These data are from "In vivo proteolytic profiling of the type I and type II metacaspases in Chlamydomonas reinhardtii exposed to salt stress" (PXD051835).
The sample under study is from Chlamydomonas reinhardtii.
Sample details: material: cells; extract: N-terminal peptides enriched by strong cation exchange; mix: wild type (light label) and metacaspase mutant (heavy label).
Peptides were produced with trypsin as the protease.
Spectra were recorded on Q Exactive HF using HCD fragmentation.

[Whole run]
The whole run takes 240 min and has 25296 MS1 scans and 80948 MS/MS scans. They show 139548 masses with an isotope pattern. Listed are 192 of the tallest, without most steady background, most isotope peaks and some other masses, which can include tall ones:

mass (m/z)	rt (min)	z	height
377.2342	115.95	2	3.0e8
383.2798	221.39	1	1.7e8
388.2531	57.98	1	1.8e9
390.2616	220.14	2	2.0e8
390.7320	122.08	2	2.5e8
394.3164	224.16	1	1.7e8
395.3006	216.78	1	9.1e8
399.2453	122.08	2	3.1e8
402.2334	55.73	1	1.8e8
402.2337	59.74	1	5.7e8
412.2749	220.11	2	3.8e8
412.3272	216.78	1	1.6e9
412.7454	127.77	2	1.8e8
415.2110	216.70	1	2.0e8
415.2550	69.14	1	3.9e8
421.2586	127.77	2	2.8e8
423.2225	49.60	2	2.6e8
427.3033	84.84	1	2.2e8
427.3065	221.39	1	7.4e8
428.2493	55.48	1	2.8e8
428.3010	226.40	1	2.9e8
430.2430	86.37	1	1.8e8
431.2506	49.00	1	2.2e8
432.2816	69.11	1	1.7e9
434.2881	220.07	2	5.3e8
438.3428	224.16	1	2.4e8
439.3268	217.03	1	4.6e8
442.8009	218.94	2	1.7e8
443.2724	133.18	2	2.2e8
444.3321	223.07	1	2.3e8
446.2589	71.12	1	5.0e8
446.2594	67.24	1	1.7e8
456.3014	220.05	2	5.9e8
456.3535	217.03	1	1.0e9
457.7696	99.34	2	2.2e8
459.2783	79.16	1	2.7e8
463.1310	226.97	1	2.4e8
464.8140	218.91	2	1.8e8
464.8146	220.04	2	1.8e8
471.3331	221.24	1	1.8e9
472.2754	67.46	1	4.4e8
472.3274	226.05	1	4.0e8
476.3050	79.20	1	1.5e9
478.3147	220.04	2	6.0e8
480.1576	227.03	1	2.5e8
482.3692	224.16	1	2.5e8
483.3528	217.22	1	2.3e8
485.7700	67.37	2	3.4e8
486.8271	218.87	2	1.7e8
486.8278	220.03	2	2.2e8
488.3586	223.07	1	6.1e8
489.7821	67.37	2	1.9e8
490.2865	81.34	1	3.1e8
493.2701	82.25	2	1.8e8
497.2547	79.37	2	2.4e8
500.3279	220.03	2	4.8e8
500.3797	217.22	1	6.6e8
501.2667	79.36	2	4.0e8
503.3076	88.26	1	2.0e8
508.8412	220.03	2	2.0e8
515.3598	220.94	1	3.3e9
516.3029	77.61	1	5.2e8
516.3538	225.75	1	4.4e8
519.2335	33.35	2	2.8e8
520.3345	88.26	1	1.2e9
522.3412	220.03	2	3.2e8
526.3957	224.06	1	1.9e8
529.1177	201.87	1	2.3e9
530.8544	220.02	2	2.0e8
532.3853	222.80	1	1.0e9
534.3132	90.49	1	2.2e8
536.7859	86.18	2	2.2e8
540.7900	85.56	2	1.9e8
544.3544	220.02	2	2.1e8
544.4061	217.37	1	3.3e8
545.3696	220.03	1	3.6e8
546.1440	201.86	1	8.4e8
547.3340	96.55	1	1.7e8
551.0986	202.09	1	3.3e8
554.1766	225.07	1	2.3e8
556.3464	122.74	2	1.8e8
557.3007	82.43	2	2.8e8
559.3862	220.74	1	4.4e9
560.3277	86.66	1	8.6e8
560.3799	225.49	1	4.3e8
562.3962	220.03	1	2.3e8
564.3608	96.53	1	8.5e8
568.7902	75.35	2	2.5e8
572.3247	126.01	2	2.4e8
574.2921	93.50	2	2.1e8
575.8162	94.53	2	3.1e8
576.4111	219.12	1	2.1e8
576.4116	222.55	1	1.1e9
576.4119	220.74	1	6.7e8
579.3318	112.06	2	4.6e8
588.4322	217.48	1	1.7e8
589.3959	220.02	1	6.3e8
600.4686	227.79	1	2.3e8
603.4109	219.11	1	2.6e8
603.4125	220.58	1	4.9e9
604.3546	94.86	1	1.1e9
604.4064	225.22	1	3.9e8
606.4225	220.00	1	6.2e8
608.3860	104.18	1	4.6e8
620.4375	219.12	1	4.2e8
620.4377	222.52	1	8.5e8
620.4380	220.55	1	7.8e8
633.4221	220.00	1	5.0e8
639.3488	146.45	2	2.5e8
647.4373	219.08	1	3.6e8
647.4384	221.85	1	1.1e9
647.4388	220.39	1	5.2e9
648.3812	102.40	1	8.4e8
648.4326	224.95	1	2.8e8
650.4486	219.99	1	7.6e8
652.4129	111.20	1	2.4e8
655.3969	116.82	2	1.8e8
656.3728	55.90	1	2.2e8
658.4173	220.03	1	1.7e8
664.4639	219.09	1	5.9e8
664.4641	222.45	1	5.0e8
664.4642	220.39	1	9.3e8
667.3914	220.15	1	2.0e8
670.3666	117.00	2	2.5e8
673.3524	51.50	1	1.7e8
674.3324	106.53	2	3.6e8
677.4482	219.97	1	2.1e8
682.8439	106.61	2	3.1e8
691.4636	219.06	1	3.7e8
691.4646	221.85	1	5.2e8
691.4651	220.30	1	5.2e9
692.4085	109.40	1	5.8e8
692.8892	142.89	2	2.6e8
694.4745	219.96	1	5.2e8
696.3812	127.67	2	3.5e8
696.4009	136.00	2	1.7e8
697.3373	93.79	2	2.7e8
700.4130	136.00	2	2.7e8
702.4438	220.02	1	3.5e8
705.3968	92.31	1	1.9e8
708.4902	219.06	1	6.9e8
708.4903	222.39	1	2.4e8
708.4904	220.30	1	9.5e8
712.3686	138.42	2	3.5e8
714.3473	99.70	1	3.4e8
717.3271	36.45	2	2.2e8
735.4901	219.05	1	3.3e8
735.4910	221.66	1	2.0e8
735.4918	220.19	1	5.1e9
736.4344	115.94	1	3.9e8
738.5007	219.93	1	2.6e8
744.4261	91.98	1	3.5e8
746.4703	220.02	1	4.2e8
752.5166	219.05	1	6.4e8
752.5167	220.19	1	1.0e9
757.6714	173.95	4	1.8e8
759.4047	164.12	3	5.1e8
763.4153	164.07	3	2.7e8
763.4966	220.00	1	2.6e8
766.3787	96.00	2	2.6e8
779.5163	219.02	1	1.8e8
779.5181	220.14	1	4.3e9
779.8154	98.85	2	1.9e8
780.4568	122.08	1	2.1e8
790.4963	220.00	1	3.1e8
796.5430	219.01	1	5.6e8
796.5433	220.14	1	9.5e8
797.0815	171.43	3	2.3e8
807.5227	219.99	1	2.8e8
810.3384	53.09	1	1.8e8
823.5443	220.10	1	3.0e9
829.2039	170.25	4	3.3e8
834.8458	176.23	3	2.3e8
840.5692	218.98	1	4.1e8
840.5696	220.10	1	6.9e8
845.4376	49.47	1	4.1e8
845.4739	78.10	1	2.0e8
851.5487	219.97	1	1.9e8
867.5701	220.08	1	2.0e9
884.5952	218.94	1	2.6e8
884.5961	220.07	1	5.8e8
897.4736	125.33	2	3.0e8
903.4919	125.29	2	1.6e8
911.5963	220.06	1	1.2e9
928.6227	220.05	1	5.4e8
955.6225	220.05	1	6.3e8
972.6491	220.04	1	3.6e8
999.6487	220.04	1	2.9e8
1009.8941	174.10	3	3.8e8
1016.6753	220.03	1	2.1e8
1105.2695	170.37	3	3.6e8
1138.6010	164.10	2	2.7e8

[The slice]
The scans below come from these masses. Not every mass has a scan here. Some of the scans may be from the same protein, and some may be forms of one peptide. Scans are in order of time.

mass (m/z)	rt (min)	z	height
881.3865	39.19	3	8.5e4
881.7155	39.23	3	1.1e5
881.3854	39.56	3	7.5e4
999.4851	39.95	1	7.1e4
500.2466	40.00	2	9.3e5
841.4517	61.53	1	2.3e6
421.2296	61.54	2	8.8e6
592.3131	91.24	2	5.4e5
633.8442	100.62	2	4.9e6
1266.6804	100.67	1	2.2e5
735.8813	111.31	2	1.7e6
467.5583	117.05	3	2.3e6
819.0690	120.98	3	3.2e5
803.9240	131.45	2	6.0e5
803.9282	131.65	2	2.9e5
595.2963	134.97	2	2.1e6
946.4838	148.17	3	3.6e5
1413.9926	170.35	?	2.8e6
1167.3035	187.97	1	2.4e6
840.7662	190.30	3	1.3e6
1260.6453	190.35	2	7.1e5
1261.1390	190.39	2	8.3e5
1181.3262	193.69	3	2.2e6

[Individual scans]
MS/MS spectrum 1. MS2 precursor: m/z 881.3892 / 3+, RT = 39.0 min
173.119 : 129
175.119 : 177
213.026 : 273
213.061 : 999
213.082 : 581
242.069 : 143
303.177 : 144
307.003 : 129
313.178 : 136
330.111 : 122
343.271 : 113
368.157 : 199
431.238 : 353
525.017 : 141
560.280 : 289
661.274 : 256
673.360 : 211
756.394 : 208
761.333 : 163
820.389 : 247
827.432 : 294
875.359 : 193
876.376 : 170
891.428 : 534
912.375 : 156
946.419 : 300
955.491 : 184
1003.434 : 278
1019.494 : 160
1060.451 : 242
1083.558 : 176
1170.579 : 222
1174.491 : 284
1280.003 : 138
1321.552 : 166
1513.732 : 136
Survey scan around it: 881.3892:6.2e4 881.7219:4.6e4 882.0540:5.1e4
Best hit: [-17.0265]-QQQQQHGGAGGNM[+15.9949]SSQQAM[+15.9949]LEQQR (prob. 0.99)
Assignments: 175.119 is y(1); 303.177 is y(2); 368.157 is b(3); 431.238 is y(3); 560.280 is y(4); 661.274 is b(13)^2+; 673.360 is y(5); 761.333 is b(6); 820.389 is y(6); 875.359 is b(8); 876.376 is b(17)^2+; 891.428 is y(7); 946.419 is b(9); 955.491 is y(8)-CH4SO; 1003.434 is b(10); 1019.494 is y(8); 1060.451 is b(11); 1083.558 is y(9)-CH4SO; 1170.579 is y(10)-CH4SO; 1174.491 is b(12); 1321.552 is b(13)

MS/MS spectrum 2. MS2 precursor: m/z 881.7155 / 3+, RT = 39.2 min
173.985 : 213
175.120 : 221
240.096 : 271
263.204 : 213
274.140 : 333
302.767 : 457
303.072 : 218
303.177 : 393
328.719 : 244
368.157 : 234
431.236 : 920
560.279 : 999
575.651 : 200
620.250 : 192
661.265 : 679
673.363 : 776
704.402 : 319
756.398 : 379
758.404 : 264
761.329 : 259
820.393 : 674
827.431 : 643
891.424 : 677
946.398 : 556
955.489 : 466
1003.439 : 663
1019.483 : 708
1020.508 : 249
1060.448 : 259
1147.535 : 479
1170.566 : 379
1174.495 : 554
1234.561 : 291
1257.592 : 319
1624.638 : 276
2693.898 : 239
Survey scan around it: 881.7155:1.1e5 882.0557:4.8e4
Relative to scan 1, the neutral mass is about 0.98 Da heavier. Shared peaks include scan 1's y(1), y(2), y(3), y(4), y(5), y(6), y(7) and y(8).
Best hit: QQQQQHGGAGGNMSSQQAM[+15.9949]LEQQR (prob. 0.90)
Assignments: 175.120 is y(1); 240.096 is b(2)-NH3; 303.177 is y(2); 368.157 is b(3)-NH3; 431.236 is y(3); 560.279 is y(4); 673.363 is y(5); 756.398 is y(6)-CH4SO; 761.329 is b(6)-NH3; 820.393 is y(6); 827.431 is y(7)-CH4SO; 891.424 is y(7); 946.398 is b(9)-NH3; 955.489 is y(8)-CH4SO; 1003.439 is b(10)-NH3; 1019.483 is y(8); 1060.448 is b(11)-NH3; 1147.535 is y(9); 1174.495 is b(12)-NH3; 1234.561 is y(10)

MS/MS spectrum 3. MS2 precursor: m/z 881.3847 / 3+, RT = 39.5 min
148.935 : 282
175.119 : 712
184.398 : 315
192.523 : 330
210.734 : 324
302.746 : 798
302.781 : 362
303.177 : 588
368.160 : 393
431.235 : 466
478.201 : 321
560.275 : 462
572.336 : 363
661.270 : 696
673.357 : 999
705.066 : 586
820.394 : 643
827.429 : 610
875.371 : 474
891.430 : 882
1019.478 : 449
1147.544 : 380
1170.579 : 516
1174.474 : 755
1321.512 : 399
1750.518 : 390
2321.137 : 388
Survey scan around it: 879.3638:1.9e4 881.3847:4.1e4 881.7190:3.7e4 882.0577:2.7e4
The same precursor as scan 1 and at about the same time. The peaks in common include scan 1's y(1), y(2), y(3), y(4), y(5), y(6), y(7) and y(8).
Best hit: [-17.0265]-QQQQQHGGAGGNM[+15.9949]SSQQAM[+15.9949]LEQQR (prob. 0.99)
Assignments: 175.119 is y(1); 303.177 is y(2); 368.160 is b(3); 431.235 is y(3); 478.201 is b(4)-H2O; 560.275 is y(4); 661.270 is b(13)^2+; 673.357 is y(5); 820.394 is y(6); 827.429 is y(7)-CH4SO; 875.371 is b(8); 891.430 is y(7); 1019.478 is y(8); 1147.544 is y(9); 1170.579 is y(10)-CH4SO; 1321.512 is b(13)

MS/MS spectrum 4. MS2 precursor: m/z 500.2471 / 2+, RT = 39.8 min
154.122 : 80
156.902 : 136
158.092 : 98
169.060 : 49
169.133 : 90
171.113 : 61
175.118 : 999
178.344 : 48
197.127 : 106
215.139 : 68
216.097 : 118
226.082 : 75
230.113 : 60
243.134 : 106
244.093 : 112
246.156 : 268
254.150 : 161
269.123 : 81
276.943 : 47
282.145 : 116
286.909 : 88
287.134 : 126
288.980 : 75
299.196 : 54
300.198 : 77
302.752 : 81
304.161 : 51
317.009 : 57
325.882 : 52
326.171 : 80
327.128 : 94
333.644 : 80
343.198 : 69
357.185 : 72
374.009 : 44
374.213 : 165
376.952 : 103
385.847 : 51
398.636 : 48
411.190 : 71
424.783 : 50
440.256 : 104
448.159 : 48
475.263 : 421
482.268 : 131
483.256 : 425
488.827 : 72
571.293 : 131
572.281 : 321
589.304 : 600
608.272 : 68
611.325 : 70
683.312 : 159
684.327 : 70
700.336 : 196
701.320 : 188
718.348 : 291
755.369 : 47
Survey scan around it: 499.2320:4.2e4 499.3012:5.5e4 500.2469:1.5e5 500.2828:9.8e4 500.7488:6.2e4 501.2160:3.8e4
Best hit: [-17.0265]-QGLENTQAR (prob. 0.99)
Assignments: 158.092 is y(1)-NH3; 169.060 is b(2); 171.113 is GL internal; 175.118 is y(1); 215.139 is LE-CO internal; 216.097 is NT internal; 226.082 is EN-H2O internal; 230.113 is TQ internal; 243.134 is LE internal; 244.093 is EN internal; 246.156 is y(2); 254.150 is a(3); 282.145 is b(3); 357.185 is y(3)-NH3; 374.213 is y(3); 411.190 is b(4); 475.263 is y(4); 571.293 is y(5)-H2O; 572.281 is y(5)-NH3; 589.304 is y(5); 608.272 is b(6)-H2O; 700.336 is y(6)-H2O; 701.320 is y(6)-NH3; 718.348 is y(6)

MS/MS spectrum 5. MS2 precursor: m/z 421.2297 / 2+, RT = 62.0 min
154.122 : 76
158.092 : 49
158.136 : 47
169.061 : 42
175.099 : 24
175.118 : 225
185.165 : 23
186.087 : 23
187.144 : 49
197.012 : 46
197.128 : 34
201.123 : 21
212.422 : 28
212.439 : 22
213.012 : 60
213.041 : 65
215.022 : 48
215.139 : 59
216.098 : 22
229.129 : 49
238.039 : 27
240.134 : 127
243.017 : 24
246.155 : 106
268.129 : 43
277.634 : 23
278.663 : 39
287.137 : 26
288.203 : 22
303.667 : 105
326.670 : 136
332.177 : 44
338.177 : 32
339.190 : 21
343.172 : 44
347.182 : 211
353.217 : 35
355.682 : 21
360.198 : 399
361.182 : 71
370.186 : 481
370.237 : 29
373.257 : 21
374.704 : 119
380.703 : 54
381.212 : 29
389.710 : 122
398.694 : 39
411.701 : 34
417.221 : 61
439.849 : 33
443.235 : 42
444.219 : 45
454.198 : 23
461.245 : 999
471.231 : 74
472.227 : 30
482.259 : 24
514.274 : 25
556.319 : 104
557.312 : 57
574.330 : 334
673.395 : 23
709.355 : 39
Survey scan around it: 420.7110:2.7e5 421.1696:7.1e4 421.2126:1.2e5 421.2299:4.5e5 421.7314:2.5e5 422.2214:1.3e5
Best hit: [-17.0265]-QGVLTNAR (prob. 0.99)
Assignments: 158.092 is y(1)-NH3; 169.061 is b(2); 175.118 is y(1); 186.087 is NA internal; 187.144 is LT-CO internal; 197.128 is LT-H2O internal; 215.139 is LT internal; 216.098 is TN internal; 229.129 is y(2)-NH3; 240.134 is a(3); 246.155 is y(2); 268.129 is b(3); 278.663 is y(5)-H2O^2+; 343.172 is y(3)-NH3; 353.217 is a(4); 360.198 is y(3); 381.212 is b(4); 443.235 is y(4)-H2O; 444.219 is y(4)-NH3; 461.245 is y(4); 482.259 is b(5); 556.319 is y(5)-H2O; 574.330 is y(5); 673.395 is y(6)

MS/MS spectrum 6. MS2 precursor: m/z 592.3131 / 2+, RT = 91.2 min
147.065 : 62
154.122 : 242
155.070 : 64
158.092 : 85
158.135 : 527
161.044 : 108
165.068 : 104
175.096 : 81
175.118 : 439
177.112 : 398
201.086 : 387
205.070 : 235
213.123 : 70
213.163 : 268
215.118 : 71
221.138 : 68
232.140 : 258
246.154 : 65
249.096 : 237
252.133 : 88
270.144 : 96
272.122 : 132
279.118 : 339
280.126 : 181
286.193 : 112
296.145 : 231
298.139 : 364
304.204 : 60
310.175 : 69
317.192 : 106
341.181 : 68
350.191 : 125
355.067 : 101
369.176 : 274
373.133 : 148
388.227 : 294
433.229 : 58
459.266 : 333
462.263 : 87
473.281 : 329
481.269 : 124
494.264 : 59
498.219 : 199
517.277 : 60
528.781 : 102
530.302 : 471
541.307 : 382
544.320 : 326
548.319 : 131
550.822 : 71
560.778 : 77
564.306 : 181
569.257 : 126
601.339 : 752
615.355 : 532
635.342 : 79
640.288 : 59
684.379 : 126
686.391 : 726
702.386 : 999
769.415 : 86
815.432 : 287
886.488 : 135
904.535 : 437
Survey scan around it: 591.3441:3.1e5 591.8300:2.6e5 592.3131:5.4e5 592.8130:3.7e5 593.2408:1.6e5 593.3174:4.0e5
Best hit: [-17.0265]-QSVAEAAAGVAAR (prob. 0.90)
Assignments: 158.092 is y(1)-NH3; 175.118 is y(1); 246.154 is y(2); 270.144 is a(3); 272.122 is AEA internal; 280.126 is b(3)-H2O; 298.139 is b(3); 317.192 is y(3); 341.181 is a(4); 369.176 is b(4); 473.281 is y(5); 498.219 is b(5); 544.320 is y(6); 569.257 is b(6); 615.355 is y(7); 640.288 is b(7); 686.391 is y(8); 815.432 is y(9)

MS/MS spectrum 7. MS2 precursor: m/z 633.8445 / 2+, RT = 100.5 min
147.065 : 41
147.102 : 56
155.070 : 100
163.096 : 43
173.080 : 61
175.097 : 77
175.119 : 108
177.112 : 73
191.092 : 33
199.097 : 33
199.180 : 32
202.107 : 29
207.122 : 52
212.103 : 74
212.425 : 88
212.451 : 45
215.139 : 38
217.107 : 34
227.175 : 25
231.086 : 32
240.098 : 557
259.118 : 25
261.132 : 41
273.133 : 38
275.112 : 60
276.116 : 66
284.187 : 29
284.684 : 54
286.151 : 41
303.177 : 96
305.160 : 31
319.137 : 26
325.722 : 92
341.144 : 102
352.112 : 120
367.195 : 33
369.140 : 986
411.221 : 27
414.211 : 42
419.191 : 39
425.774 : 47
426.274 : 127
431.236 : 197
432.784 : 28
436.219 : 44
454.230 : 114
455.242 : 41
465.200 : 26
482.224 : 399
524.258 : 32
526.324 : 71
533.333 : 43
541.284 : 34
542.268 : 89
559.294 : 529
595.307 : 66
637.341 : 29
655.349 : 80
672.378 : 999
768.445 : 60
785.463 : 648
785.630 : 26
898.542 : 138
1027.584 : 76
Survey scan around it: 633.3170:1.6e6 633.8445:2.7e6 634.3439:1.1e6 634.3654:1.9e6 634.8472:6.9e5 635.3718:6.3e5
Best hit: [-17.0265]-QQELLLQQQR (prob. 0.99)
Assignments: 175.119 is y(1); 199.180 is LL-CO internal; 212.103 is a(2); 227.175 is LL internal; 240.098 is b(2); 286.151 is y(2)-NH3; 303.177 is y(2); 341.144 is a(3); 352.112 is b(3)-NH3; 369.140 is b(3); 414.211 is y(3)-NH3; 431.236 is y(3); 454.230 is a(4); 465.200 is b(4)-NH3; 482.224 is b(4); 541.284 is y(4)-H2O; 542.268 is y(4)-NH3; 559.294 is y(4); 595.307 is b(5); 655.349 is y(5)-NH3; 672.378 is y(5); 785.463 is y(6); 898.542 is y(7); 1027.584 is y(8)

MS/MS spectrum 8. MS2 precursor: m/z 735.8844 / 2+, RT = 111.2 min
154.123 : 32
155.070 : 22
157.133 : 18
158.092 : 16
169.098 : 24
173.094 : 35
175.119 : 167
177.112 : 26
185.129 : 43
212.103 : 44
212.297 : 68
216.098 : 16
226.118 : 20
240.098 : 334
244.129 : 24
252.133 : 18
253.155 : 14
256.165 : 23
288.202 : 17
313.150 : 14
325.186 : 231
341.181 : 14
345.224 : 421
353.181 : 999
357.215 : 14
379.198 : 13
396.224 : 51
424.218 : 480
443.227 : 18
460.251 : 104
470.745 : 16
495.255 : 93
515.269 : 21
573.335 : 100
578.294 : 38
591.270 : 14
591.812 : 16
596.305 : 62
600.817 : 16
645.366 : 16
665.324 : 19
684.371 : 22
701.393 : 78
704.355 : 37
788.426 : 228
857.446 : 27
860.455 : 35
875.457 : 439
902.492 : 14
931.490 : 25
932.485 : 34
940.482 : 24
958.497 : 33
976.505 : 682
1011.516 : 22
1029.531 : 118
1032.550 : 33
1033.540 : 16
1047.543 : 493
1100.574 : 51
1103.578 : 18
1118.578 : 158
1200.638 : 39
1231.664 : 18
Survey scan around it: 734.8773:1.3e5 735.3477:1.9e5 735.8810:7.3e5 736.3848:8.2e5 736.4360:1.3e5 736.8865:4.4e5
Best hit: [-17.0265]-QQLAATSSQLDGLR (prob. 0.99)
Assignments: 157.133 is LA-CO internal; 158.092 is y(1)-NH3; 173.094 is AT internal; 175.119 is y(1); 185.129 is LA internal; 212.103 is a(2); 216.098 is SQ internal; 226.118 is AAT-H2O internal; 240.098 is b(2); 244.129 is AAT internal; 256.165 is LAA internal; 288.202 is y(2); 325.186 is a(3); 345.224 is y(3); 353.181 is b(3); 357.215 is LAAT internal; 396.224 is a(4); 424.218 is b(4); 443.227 is y(4)-NH3; 460.251 is y(4); 495.255 is b(5); 515.269 is y(10)-H2O^2+; 573.335 is y(5); 578.294 is b(6)-H2O; 596.305 is b(6); 665.324 is b(7)-H2O; 684.371 is y(6)-NH3; 701.393 is y(6); 788.426 is y(7); 857.446 is y(8)-H2O; 875.457 is y(8); 958.497 is y(9)-H2O; 976.505 is y(9); 1011.516 is b(10); 1029.531 is y(10)-H2O; 1047.543 is y(10); 1100.574 is y(11)-H2O; 1118.578 is y(11); 1231.664 is y(12)

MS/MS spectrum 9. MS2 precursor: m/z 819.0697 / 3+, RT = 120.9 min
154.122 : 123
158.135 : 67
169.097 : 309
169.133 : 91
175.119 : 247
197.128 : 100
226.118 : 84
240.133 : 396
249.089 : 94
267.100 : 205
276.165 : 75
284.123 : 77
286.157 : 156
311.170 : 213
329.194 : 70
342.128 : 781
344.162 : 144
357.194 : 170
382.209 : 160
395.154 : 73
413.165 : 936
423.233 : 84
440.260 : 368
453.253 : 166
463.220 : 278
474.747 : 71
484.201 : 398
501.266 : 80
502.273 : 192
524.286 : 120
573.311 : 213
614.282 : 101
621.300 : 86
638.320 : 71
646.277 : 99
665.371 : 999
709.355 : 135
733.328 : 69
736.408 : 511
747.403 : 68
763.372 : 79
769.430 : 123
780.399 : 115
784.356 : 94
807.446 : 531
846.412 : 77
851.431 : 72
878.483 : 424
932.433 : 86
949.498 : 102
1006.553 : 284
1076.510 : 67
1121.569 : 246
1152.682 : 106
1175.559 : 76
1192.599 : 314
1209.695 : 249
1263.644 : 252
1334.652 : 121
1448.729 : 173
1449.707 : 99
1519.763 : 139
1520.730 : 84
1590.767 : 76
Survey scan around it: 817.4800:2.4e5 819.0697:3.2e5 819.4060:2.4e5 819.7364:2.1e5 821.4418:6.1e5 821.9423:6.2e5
Best hit: [+42.0106]-SDPAAPAAAAAANAAADGAAAAPQPPAR (prob. 0.99)
Assignments: 169.097 is PA internal; 175.119 is y(1); 226.118 is PQ internal; 240.133 is PAA internal; 284.123 is DPA internal; 311.170 is AAPA internal; 342.128 is b(3); 382.209 is PAAAA internal; 395.154 is b(4)-H2O; 413.165 is b(4); 423.233 is y(4)-NH3; 440.260 is y(4); 484.201 is b(5); 665.371 is y(6); 736.408 is y(7); 807.446 is y(8); 878.483 is y(9); 1006.553 is y(11); 1121.569 is y(12); 1175.559 is y(13)-NH3; 1192.599 is y(13); 1263.644 is y(14); 1334.652 is b(16); 1448.729 is y(16); 1519.763 is y(17)

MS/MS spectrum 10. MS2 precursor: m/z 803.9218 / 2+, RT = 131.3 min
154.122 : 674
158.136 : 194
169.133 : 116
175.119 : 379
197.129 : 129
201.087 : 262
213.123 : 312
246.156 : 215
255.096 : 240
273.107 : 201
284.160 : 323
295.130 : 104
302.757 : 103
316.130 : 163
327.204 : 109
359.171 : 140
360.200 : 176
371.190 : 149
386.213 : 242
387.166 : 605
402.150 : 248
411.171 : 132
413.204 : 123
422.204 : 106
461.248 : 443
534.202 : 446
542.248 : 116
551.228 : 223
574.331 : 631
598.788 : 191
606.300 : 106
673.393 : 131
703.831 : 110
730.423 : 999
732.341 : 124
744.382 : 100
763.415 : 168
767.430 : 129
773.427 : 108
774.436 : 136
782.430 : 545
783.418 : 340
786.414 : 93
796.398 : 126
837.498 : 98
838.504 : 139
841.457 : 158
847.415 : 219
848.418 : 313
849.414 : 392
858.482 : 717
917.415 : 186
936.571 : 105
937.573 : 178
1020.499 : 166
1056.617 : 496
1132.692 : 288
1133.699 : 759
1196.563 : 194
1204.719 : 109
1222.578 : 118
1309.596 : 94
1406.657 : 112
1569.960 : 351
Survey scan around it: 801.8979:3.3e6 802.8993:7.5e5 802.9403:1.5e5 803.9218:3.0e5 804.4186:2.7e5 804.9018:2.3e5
Relative to scan 5, this peptide measures about 765.38 Da heavier. The peaks in common include that scan's y(1), y(2), y(3), y(4) and y(5).
Best hit: QGFAM[+15.9949]K[+70.0419]QGVLTNAR (prob. 0.90)
Assignments: 175.119 is y(1); 246.156 is y(2); 316.130 is b(3)-NH3; 360.200 is y(3); 387.166 is b(4)-NH3; 461.248 is y(4); 534.202 is b(5)-NH3; 551.228 is b(5); 574.331 is y(5); 730.423 is y(7); 732.341 is b(6)-NH3; 841.457 is y(8)-NH3; 858.482 is y(8); 917.415 is b(8)-NH3; 1056.617 is y(9)

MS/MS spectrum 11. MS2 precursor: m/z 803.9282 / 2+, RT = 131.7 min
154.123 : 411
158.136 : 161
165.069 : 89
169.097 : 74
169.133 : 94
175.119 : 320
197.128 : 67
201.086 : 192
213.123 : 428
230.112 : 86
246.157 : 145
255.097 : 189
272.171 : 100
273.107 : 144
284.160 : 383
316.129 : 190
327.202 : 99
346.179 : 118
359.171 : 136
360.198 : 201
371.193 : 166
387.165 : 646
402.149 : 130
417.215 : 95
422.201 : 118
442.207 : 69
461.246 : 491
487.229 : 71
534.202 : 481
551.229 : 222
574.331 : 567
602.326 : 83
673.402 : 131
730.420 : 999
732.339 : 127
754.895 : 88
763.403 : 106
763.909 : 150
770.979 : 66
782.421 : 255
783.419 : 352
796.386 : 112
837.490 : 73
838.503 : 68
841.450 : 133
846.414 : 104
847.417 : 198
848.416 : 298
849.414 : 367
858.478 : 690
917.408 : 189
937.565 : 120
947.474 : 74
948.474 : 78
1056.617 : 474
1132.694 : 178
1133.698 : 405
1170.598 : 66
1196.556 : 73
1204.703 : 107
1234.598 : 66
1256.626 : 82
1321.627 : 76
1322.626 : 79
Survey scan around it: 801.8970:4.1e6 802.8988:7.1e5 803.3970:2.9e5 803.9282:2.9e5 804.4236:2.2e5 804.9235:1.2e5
The same precursor as scan 10 and at about the same time. The peaks in common include scan 10's y(1), y(2), y(3), y(4), y(5), y(7), y(8) and y(9).
Best hit: QGFAM[+15.9949]K[+70.0419]QGVLTNAR (prob. 0.90)
Assignments: 175.119 is y(1); 246.157 is y(2); 316.129 is b(3)-NH3; 327.202 is K[+70.0419]Q internal; 346.179 is M[+15.9949]K[+70.0419] internal; 360.198 is y(3); 387.165 is b(4)-NH3; 417.215 is AM[+15.9949]K[+70.0419] internal; 461.246 is y(4); 487.229 is b(5)-CH4SO; 534.202 is b(5)-NH3; 551.229 is b(5); 574.331 is y(5); 602.326 is y(10)^2+; 673.402 is y(6); 730.420 is y(7); 732.339 is b(6)-NH3; 841.450 is y(8)-NH3; 858.478 is y(8); 1056.617 is y(9)

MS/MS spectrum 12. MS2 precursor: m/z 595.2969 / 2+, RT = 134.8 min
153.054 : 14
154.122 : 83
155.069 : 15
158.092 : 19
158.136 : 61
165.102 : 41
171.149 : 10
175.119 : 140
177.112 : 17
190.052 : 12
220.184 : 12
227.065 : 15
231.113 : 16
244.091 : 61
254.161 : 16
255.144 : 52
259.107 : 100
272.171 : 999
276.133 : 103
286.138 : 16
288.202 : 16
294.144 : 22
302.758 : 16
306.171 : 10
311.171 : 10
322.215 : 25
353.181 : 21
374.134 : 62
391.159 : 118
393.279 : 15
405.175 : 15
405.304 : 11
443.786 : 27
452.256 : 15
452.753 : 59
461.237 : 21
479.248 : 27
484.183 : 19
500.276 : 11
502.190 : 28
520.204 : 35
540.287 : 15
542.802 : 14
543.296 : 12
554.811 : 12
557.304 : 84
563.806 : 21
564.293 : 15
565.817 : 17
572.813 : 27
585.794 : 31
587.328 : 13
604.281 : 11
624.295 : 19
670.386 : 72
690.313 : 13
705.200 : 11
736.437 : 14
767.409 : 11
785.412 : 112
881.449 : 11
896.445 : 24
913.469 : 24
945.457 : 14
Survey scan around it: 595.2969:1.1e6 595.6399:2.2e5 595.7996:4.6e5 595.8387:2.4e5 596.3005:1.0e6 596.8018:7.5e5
Best hit: [+42.0106]-SFQDLGLDPR (prob. 0.99)
Assignments: 158.092 is y(1)-NH3; 175.119 is y(1); 244.091 is QD internal; 254.161 is y(2)-H2O; 255.144 is y(2)-NH3; 259.107 is b(2)-H2O; 272.171 is y(2); 276.133 is FQ internal; 286.138 is DLG internal; 391.159 is FQD internal; 405.175 is b(3); 500.276 is y(4); 502.190 is b(4)-H2O; 520.204 is b(4); 557.304 is y(5); 670.386 is y(6); 690.313 is b(6); 767.409 is y(7)-H2O; 785.412 is y(7); 896.445 is y(8)-NH3; 913.469 is y(8)

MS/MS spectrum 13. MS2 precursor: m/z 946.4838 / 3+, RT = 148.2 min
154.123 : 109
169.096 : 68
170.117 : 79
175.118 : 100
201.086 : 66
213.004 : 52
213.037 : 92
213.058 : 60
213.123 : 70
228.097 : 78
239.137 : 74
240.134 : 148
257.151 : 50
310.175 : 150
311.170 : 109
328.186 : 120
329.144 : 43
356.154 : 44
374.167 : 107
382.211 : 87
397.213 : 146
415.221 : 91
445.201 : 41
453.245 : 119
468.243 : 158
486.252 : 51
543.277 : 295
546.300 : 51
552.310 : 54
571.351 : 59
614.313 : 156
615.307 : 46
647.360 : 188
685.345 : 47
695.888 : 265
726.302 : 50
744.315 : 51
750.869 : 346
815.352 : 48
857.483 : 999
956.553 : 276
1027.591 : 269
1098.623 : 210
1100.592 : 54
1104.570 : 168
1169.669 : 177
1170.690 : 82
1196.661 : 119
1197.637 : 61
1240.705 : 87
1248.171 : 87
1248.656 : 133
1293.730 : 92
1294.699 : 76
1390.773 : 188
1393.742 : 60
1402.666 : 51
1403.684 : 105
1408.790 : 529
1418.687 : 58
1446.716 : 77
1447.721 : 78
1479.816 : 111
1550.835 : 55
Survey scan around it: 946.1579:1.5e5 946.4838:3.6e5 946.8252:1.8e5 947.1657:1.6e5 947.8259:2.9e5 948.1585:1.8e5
Best hit: AVSASAGAATDGAQEAAPAAAAAVPTLTAAQR (prob. 0.90)
Assignments: 169.096 is AP internal; 175.118 is y(1); 201.086 is EA internal; 240.134 is b(3)-H2O; 311.170 is b(4)-H2O; 329.144 is AQE internal; 382.211 is PAAAA internal; 453.245 is PAAAAA internal; 546.300 is y(5); 615.307 is b(8); 647.360 is y(14)-H2O^2+; 695.888 is y(15)-H2O^2+; 857.483 is y(8); 956.553 is y(9); 1027.591 is y(10); 1098.623 is y(11); 1169.669 is y(12); 1240.705 is y(13); 1293.730 is y(14)-H2O; 1294.699 is y(14)-NH3; 1390.773 is y(15)-H2O; 1408.790 is y(15); 1479.816 is y(16)

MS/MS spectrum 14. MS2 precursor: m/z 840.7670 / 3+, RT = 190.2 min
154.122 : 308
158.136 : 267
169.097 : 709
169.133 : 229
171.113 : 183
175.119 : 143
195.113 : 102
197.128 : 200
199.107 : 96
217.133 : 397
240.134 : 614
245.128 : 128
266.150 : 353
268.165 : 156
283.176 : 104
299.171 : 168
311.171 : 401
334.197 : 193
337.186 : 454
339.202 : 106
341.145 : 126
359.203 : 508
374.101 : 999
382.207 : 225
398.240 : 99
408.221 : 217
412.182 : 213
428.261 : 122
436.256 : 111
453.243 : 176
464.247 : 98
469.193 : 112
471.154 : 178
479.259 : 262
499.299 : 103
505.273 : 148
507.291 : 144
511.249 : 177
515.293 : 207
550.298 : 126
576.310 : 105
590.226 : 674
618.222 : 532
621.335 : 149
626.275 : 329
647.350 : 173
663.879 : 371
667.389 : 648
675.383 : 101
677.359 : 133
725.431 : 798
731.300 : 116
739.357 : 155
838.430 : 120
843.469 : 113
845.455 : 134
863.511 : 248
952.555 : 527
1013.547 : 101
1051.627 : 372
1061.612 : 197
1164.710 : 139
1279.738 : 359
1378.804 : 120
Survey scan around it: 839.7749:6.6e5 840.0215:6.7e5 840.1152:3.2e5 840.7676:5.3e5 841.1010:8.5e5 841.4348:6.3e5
Best hit: [-17.0265]-QDM[+15.9949]PFLPDGAAVDIVLNPLGVPSR (prob. 0.99)
Assignments: 175.119 is y(1); 268.165 is PLG internal; 299.171 is GAAV internal; 341.145 is PDGA internal; 359.203 is y(3); 374.101 is b(3); 382.207 is NPLG internal; 412.182 is PDGAA internal; 471.154 is b(4); 511.249 is PDGAAV internal; 515.293 is y(5); 590.226 is a(5); 618.222 is b(5); 725.431 is y(7); 731.300 is b(6); 952.555 is y(9); 1051.627 is y(10); 1164.710 is y(11); 1279.738 is y(12); 1378.804 is y(13)

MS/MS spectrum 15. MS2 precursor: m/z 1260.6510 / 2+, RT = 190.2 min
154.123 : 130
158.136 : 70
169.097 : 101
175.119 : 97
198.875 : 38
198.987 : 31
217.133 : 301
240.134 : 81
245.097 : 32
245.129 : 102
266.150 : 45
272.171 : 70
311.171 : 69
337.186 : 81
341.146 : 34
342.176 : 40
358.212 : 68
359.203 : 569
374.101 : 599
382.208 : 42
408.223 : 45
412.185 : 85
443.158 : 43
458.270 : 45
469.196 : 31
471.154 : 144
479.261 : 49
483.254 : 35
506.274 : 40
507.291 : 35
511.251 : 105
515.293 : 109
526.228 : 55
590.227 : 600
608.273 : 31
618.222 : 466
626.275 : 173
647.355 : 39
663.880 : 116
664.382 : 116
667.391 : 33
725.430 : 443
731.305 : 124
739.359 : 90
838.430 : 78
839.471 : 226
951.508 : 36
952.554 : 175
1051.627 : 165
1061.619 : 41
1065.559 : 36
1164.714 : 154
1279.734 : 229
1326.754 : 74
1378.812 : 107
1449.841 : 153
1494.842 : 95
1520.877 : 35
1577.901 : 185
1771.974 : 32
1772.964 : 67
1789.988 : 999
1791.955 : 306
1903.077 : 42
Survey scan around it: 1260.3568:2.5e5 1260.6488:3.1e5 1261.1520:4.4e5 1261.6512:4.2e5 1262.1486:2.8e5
The same neutral mass as scan 14, in a different charge state and at about the same time. Shared peaks include scan 14's y(3), y(5), y(7), y(9), y(10), y(11), y(12) and y(13).
Best hit: [-17.0265]-QDM[+15.9949]PFLPDGAAVDIVLNPLGVPSR (prob. 0.99)
Assignments: 175.119 is y(1); 217.133 is PF-CO internal; 245.097 is M[+15.9949]P internal; 245.129 is PF internal; 341.146 is PDGA internal; 342.176 is y(3)-NH3; 358.212 is PFL internal; 359.203 is y(3); 374.101 is b(3); 382.208 is NPLG internal; 412.185 is PDGAA internal; 443.158 is a(4); 458.270 is y(4); 471.154 is b(4); 511.251 is PDGAAV internal; 515.293 is y(5); 590.227 is a(5); 618.222 is b(5); 725.430 is y(7); 731.305 is b(6); 839.471 is y(8); 952.554 is y(9); 1051.627 is y(10); 1164.714 is y(11); 1279.734 is y(12); 1378.812 is y(13); 1449.841 is y(14); 1520.877 is y(15); 1577.901 is y(16); 1771.974 is y(18)-H2O; 1772.964 is y(18)-NH3; 1789.988 is y(18); 1903.077 is y(19)

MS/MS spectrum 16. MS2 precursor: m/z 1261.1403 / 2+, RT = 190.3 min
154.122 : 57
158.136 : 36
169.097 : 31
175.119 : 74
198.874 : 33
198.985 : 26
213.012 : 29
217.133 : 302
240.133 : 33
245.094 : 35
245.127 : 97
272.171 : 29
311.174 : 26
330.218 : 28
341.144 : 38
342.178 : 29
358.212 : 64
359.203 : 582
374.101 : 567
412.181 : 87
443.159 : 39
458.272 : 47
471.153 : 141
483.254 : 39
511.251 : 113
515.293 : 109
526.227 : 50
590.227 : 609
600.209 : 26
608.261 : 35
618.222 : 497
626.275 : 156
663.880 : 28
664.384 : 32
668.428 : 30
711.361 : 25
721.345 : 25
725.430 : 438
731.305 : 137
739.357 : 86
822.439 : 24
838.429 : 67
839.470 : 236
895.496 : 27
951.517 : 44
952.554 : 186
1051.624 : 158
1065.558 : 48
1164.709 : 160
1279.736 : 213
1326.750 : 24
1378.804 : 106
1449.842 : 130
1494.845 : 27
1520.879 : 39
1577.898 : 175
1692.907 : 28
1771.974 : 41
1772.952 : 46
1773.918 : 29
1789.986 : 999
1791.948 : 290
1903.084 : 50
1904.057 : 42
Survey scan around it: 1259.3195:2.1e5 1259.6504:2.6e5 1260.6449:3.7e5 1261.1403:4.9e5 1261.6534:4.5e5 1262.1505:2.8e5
Against scan 15, the neutral mass is about 0.98 Da heavier. Recurring here: scan 15's y(10), y(11), y(12), y(13), y(14), y(15), y(16) and y(18).
Best hit: QDMPFLPDGAAVDIVLNPLGVPSR (prob. 0.90)
Assignments: 175.119 is y(1); 245.127 is y(2)-NH3; 341.144 is PDGA internal; 342.178 is y(3)-NH3; 358.212 is PFL internal; 359.203 is y(3); 412.181 is PDGAA internal; 458.272 is y(4); 511.251 is PDGAAV internal; 515.293 is y(5); 725.430 is y(7); 822.439 is y(8)-NH3; 839.470 is y(8); 895.496 is y(18)^2+; 952.554 is y(9); 1051.624 is y(10); 1164.709 is y(11); 1279.736 is y(12); 1378.804 is y(13); 1449.842 is y(14); 1520.879 is y(15); 1577.898 is y(16); 1771.974 is y(18)-H2O; 1772.952 is y(18)-NH3; 1789.986 is y(18)

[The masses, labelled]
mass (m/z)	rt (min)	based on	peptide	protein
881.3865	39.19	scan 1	[-17.0265]-QQQQQHGGAGGNM[+15.9949]SSQQAM[+15.9949]LEQQR	ARID domain-containing protein (A0A2K3D2T6)
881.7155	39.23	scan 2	QQQQQHGGAGGNMSSQQAM[+15.9949]LEQQR	ARID domain-containing protein (A0A2K3D2T6)
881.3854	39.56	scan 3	[-17.0265]-QQQQQHGGAGGNM[+15.9949]SSQQAM[+15.9949]LEQQR	ARID domain-containing protein (A0A2K3D2T6)
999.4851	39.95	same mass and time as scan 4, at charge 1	[-17.0265]-QGLENTQAR	ARID domain-containing protein (A0A2K3D2T6)
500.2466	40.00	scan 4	[-17.0265]-QGLENTQAR	ARID domain-containing protein (A0A2K3D2T6)
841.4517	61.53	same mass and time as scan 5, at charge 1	[-17.0265]-QGVLTNAR	40S ribosomal protein S6 (A8J1G8)
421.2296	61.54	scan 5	[-17.0265]-QGVLTNAR	40S ribosomal protein S6 (A8J1G8)
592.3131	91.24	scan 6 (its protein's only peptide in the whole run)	[-17.0265]-QSVAEAAAGVAAR	OCRE domain-containing protein (A0A2K3DQV0) (rests on one peptide)
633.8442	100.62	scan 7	[-17.0265]-QQELLLQQQR	ARID domain-containing protein (A0A2K3D2T6)
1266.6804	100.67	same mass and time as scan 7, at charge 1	[-17.0265]-QQELLLQQQR	ARID domain-containing protein (A0A2K3D2T6)
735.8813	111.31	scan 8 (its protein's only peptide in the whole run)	[-17.0265]-QQLAATSSQLDGLR	CBM20 domain-containing protein (A8J0B1) (rests on one peptide)
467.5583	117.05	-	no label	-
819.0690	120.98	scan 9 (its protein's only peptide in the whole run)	[+42.0106]-SDPAAPAAAAAANAAADGAAAAPQPPAR	tRNA dimethylallyltransferase (A0A2K3CQ21) (rests on one peptide)
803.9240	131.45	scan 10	QGFAM[+15.9949]K[+70.0419]QGVLTNAR	40S ribosomal protein S6 (A8J1G8)
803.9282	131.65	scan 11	QGFAM[+15.9949]K[+70.0419]QGVLTNAR	40S ribosomal protein S6 (A8J1G8)
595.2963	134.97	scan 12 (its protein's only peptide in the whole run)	[+42.0106]-SFQDLGLDPR	RNA helicase (A0A2K3D4J1) (rests on one peptide)
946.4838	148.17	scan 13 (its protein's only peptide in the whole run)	AVSASAGAATDGAQEAAPAAAAAVPTLTAAQR	Uncharacterized protein (A0A2K3DIH6) (rests on one peptide)
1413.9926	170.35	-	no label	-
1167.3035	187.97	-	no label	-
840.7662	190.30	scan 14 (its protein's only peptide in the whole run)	[-17.0265]-QDM[+15.9949]PFLPDGAAVDIVLNPLGVPSR	rpoB2 (rests on one peptide)
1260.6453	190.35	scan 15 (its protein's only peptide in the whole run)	[-17.0265]-QDM[+15.9949]PFLPDGAAVDIVLNPLGVPSR	rpoB2 (rests on one peptide)
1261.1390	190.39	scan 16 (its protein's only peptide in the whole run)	QDMPFLPDGAAVDIVLNPLGVPSR	rpoB2 (rests on one peptide)
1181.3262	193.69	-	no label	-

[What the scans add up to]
- Scans 1, 2, 3, 4 and 7: 3 peptides of ARID domain-containing protein (CHLRE_12g508050v5, A0A2K3D2T6). These scans cover residues 1156-1164, 1282-1305 and 1400-1409 of its 1663 residues.
- Scans 5, 10 and 11: 2 peptides of 40S ribosomal protein S6 (CHLRE_09g400650v5, A8J1G8). These scans cover residues 59-72 of its 248 residues.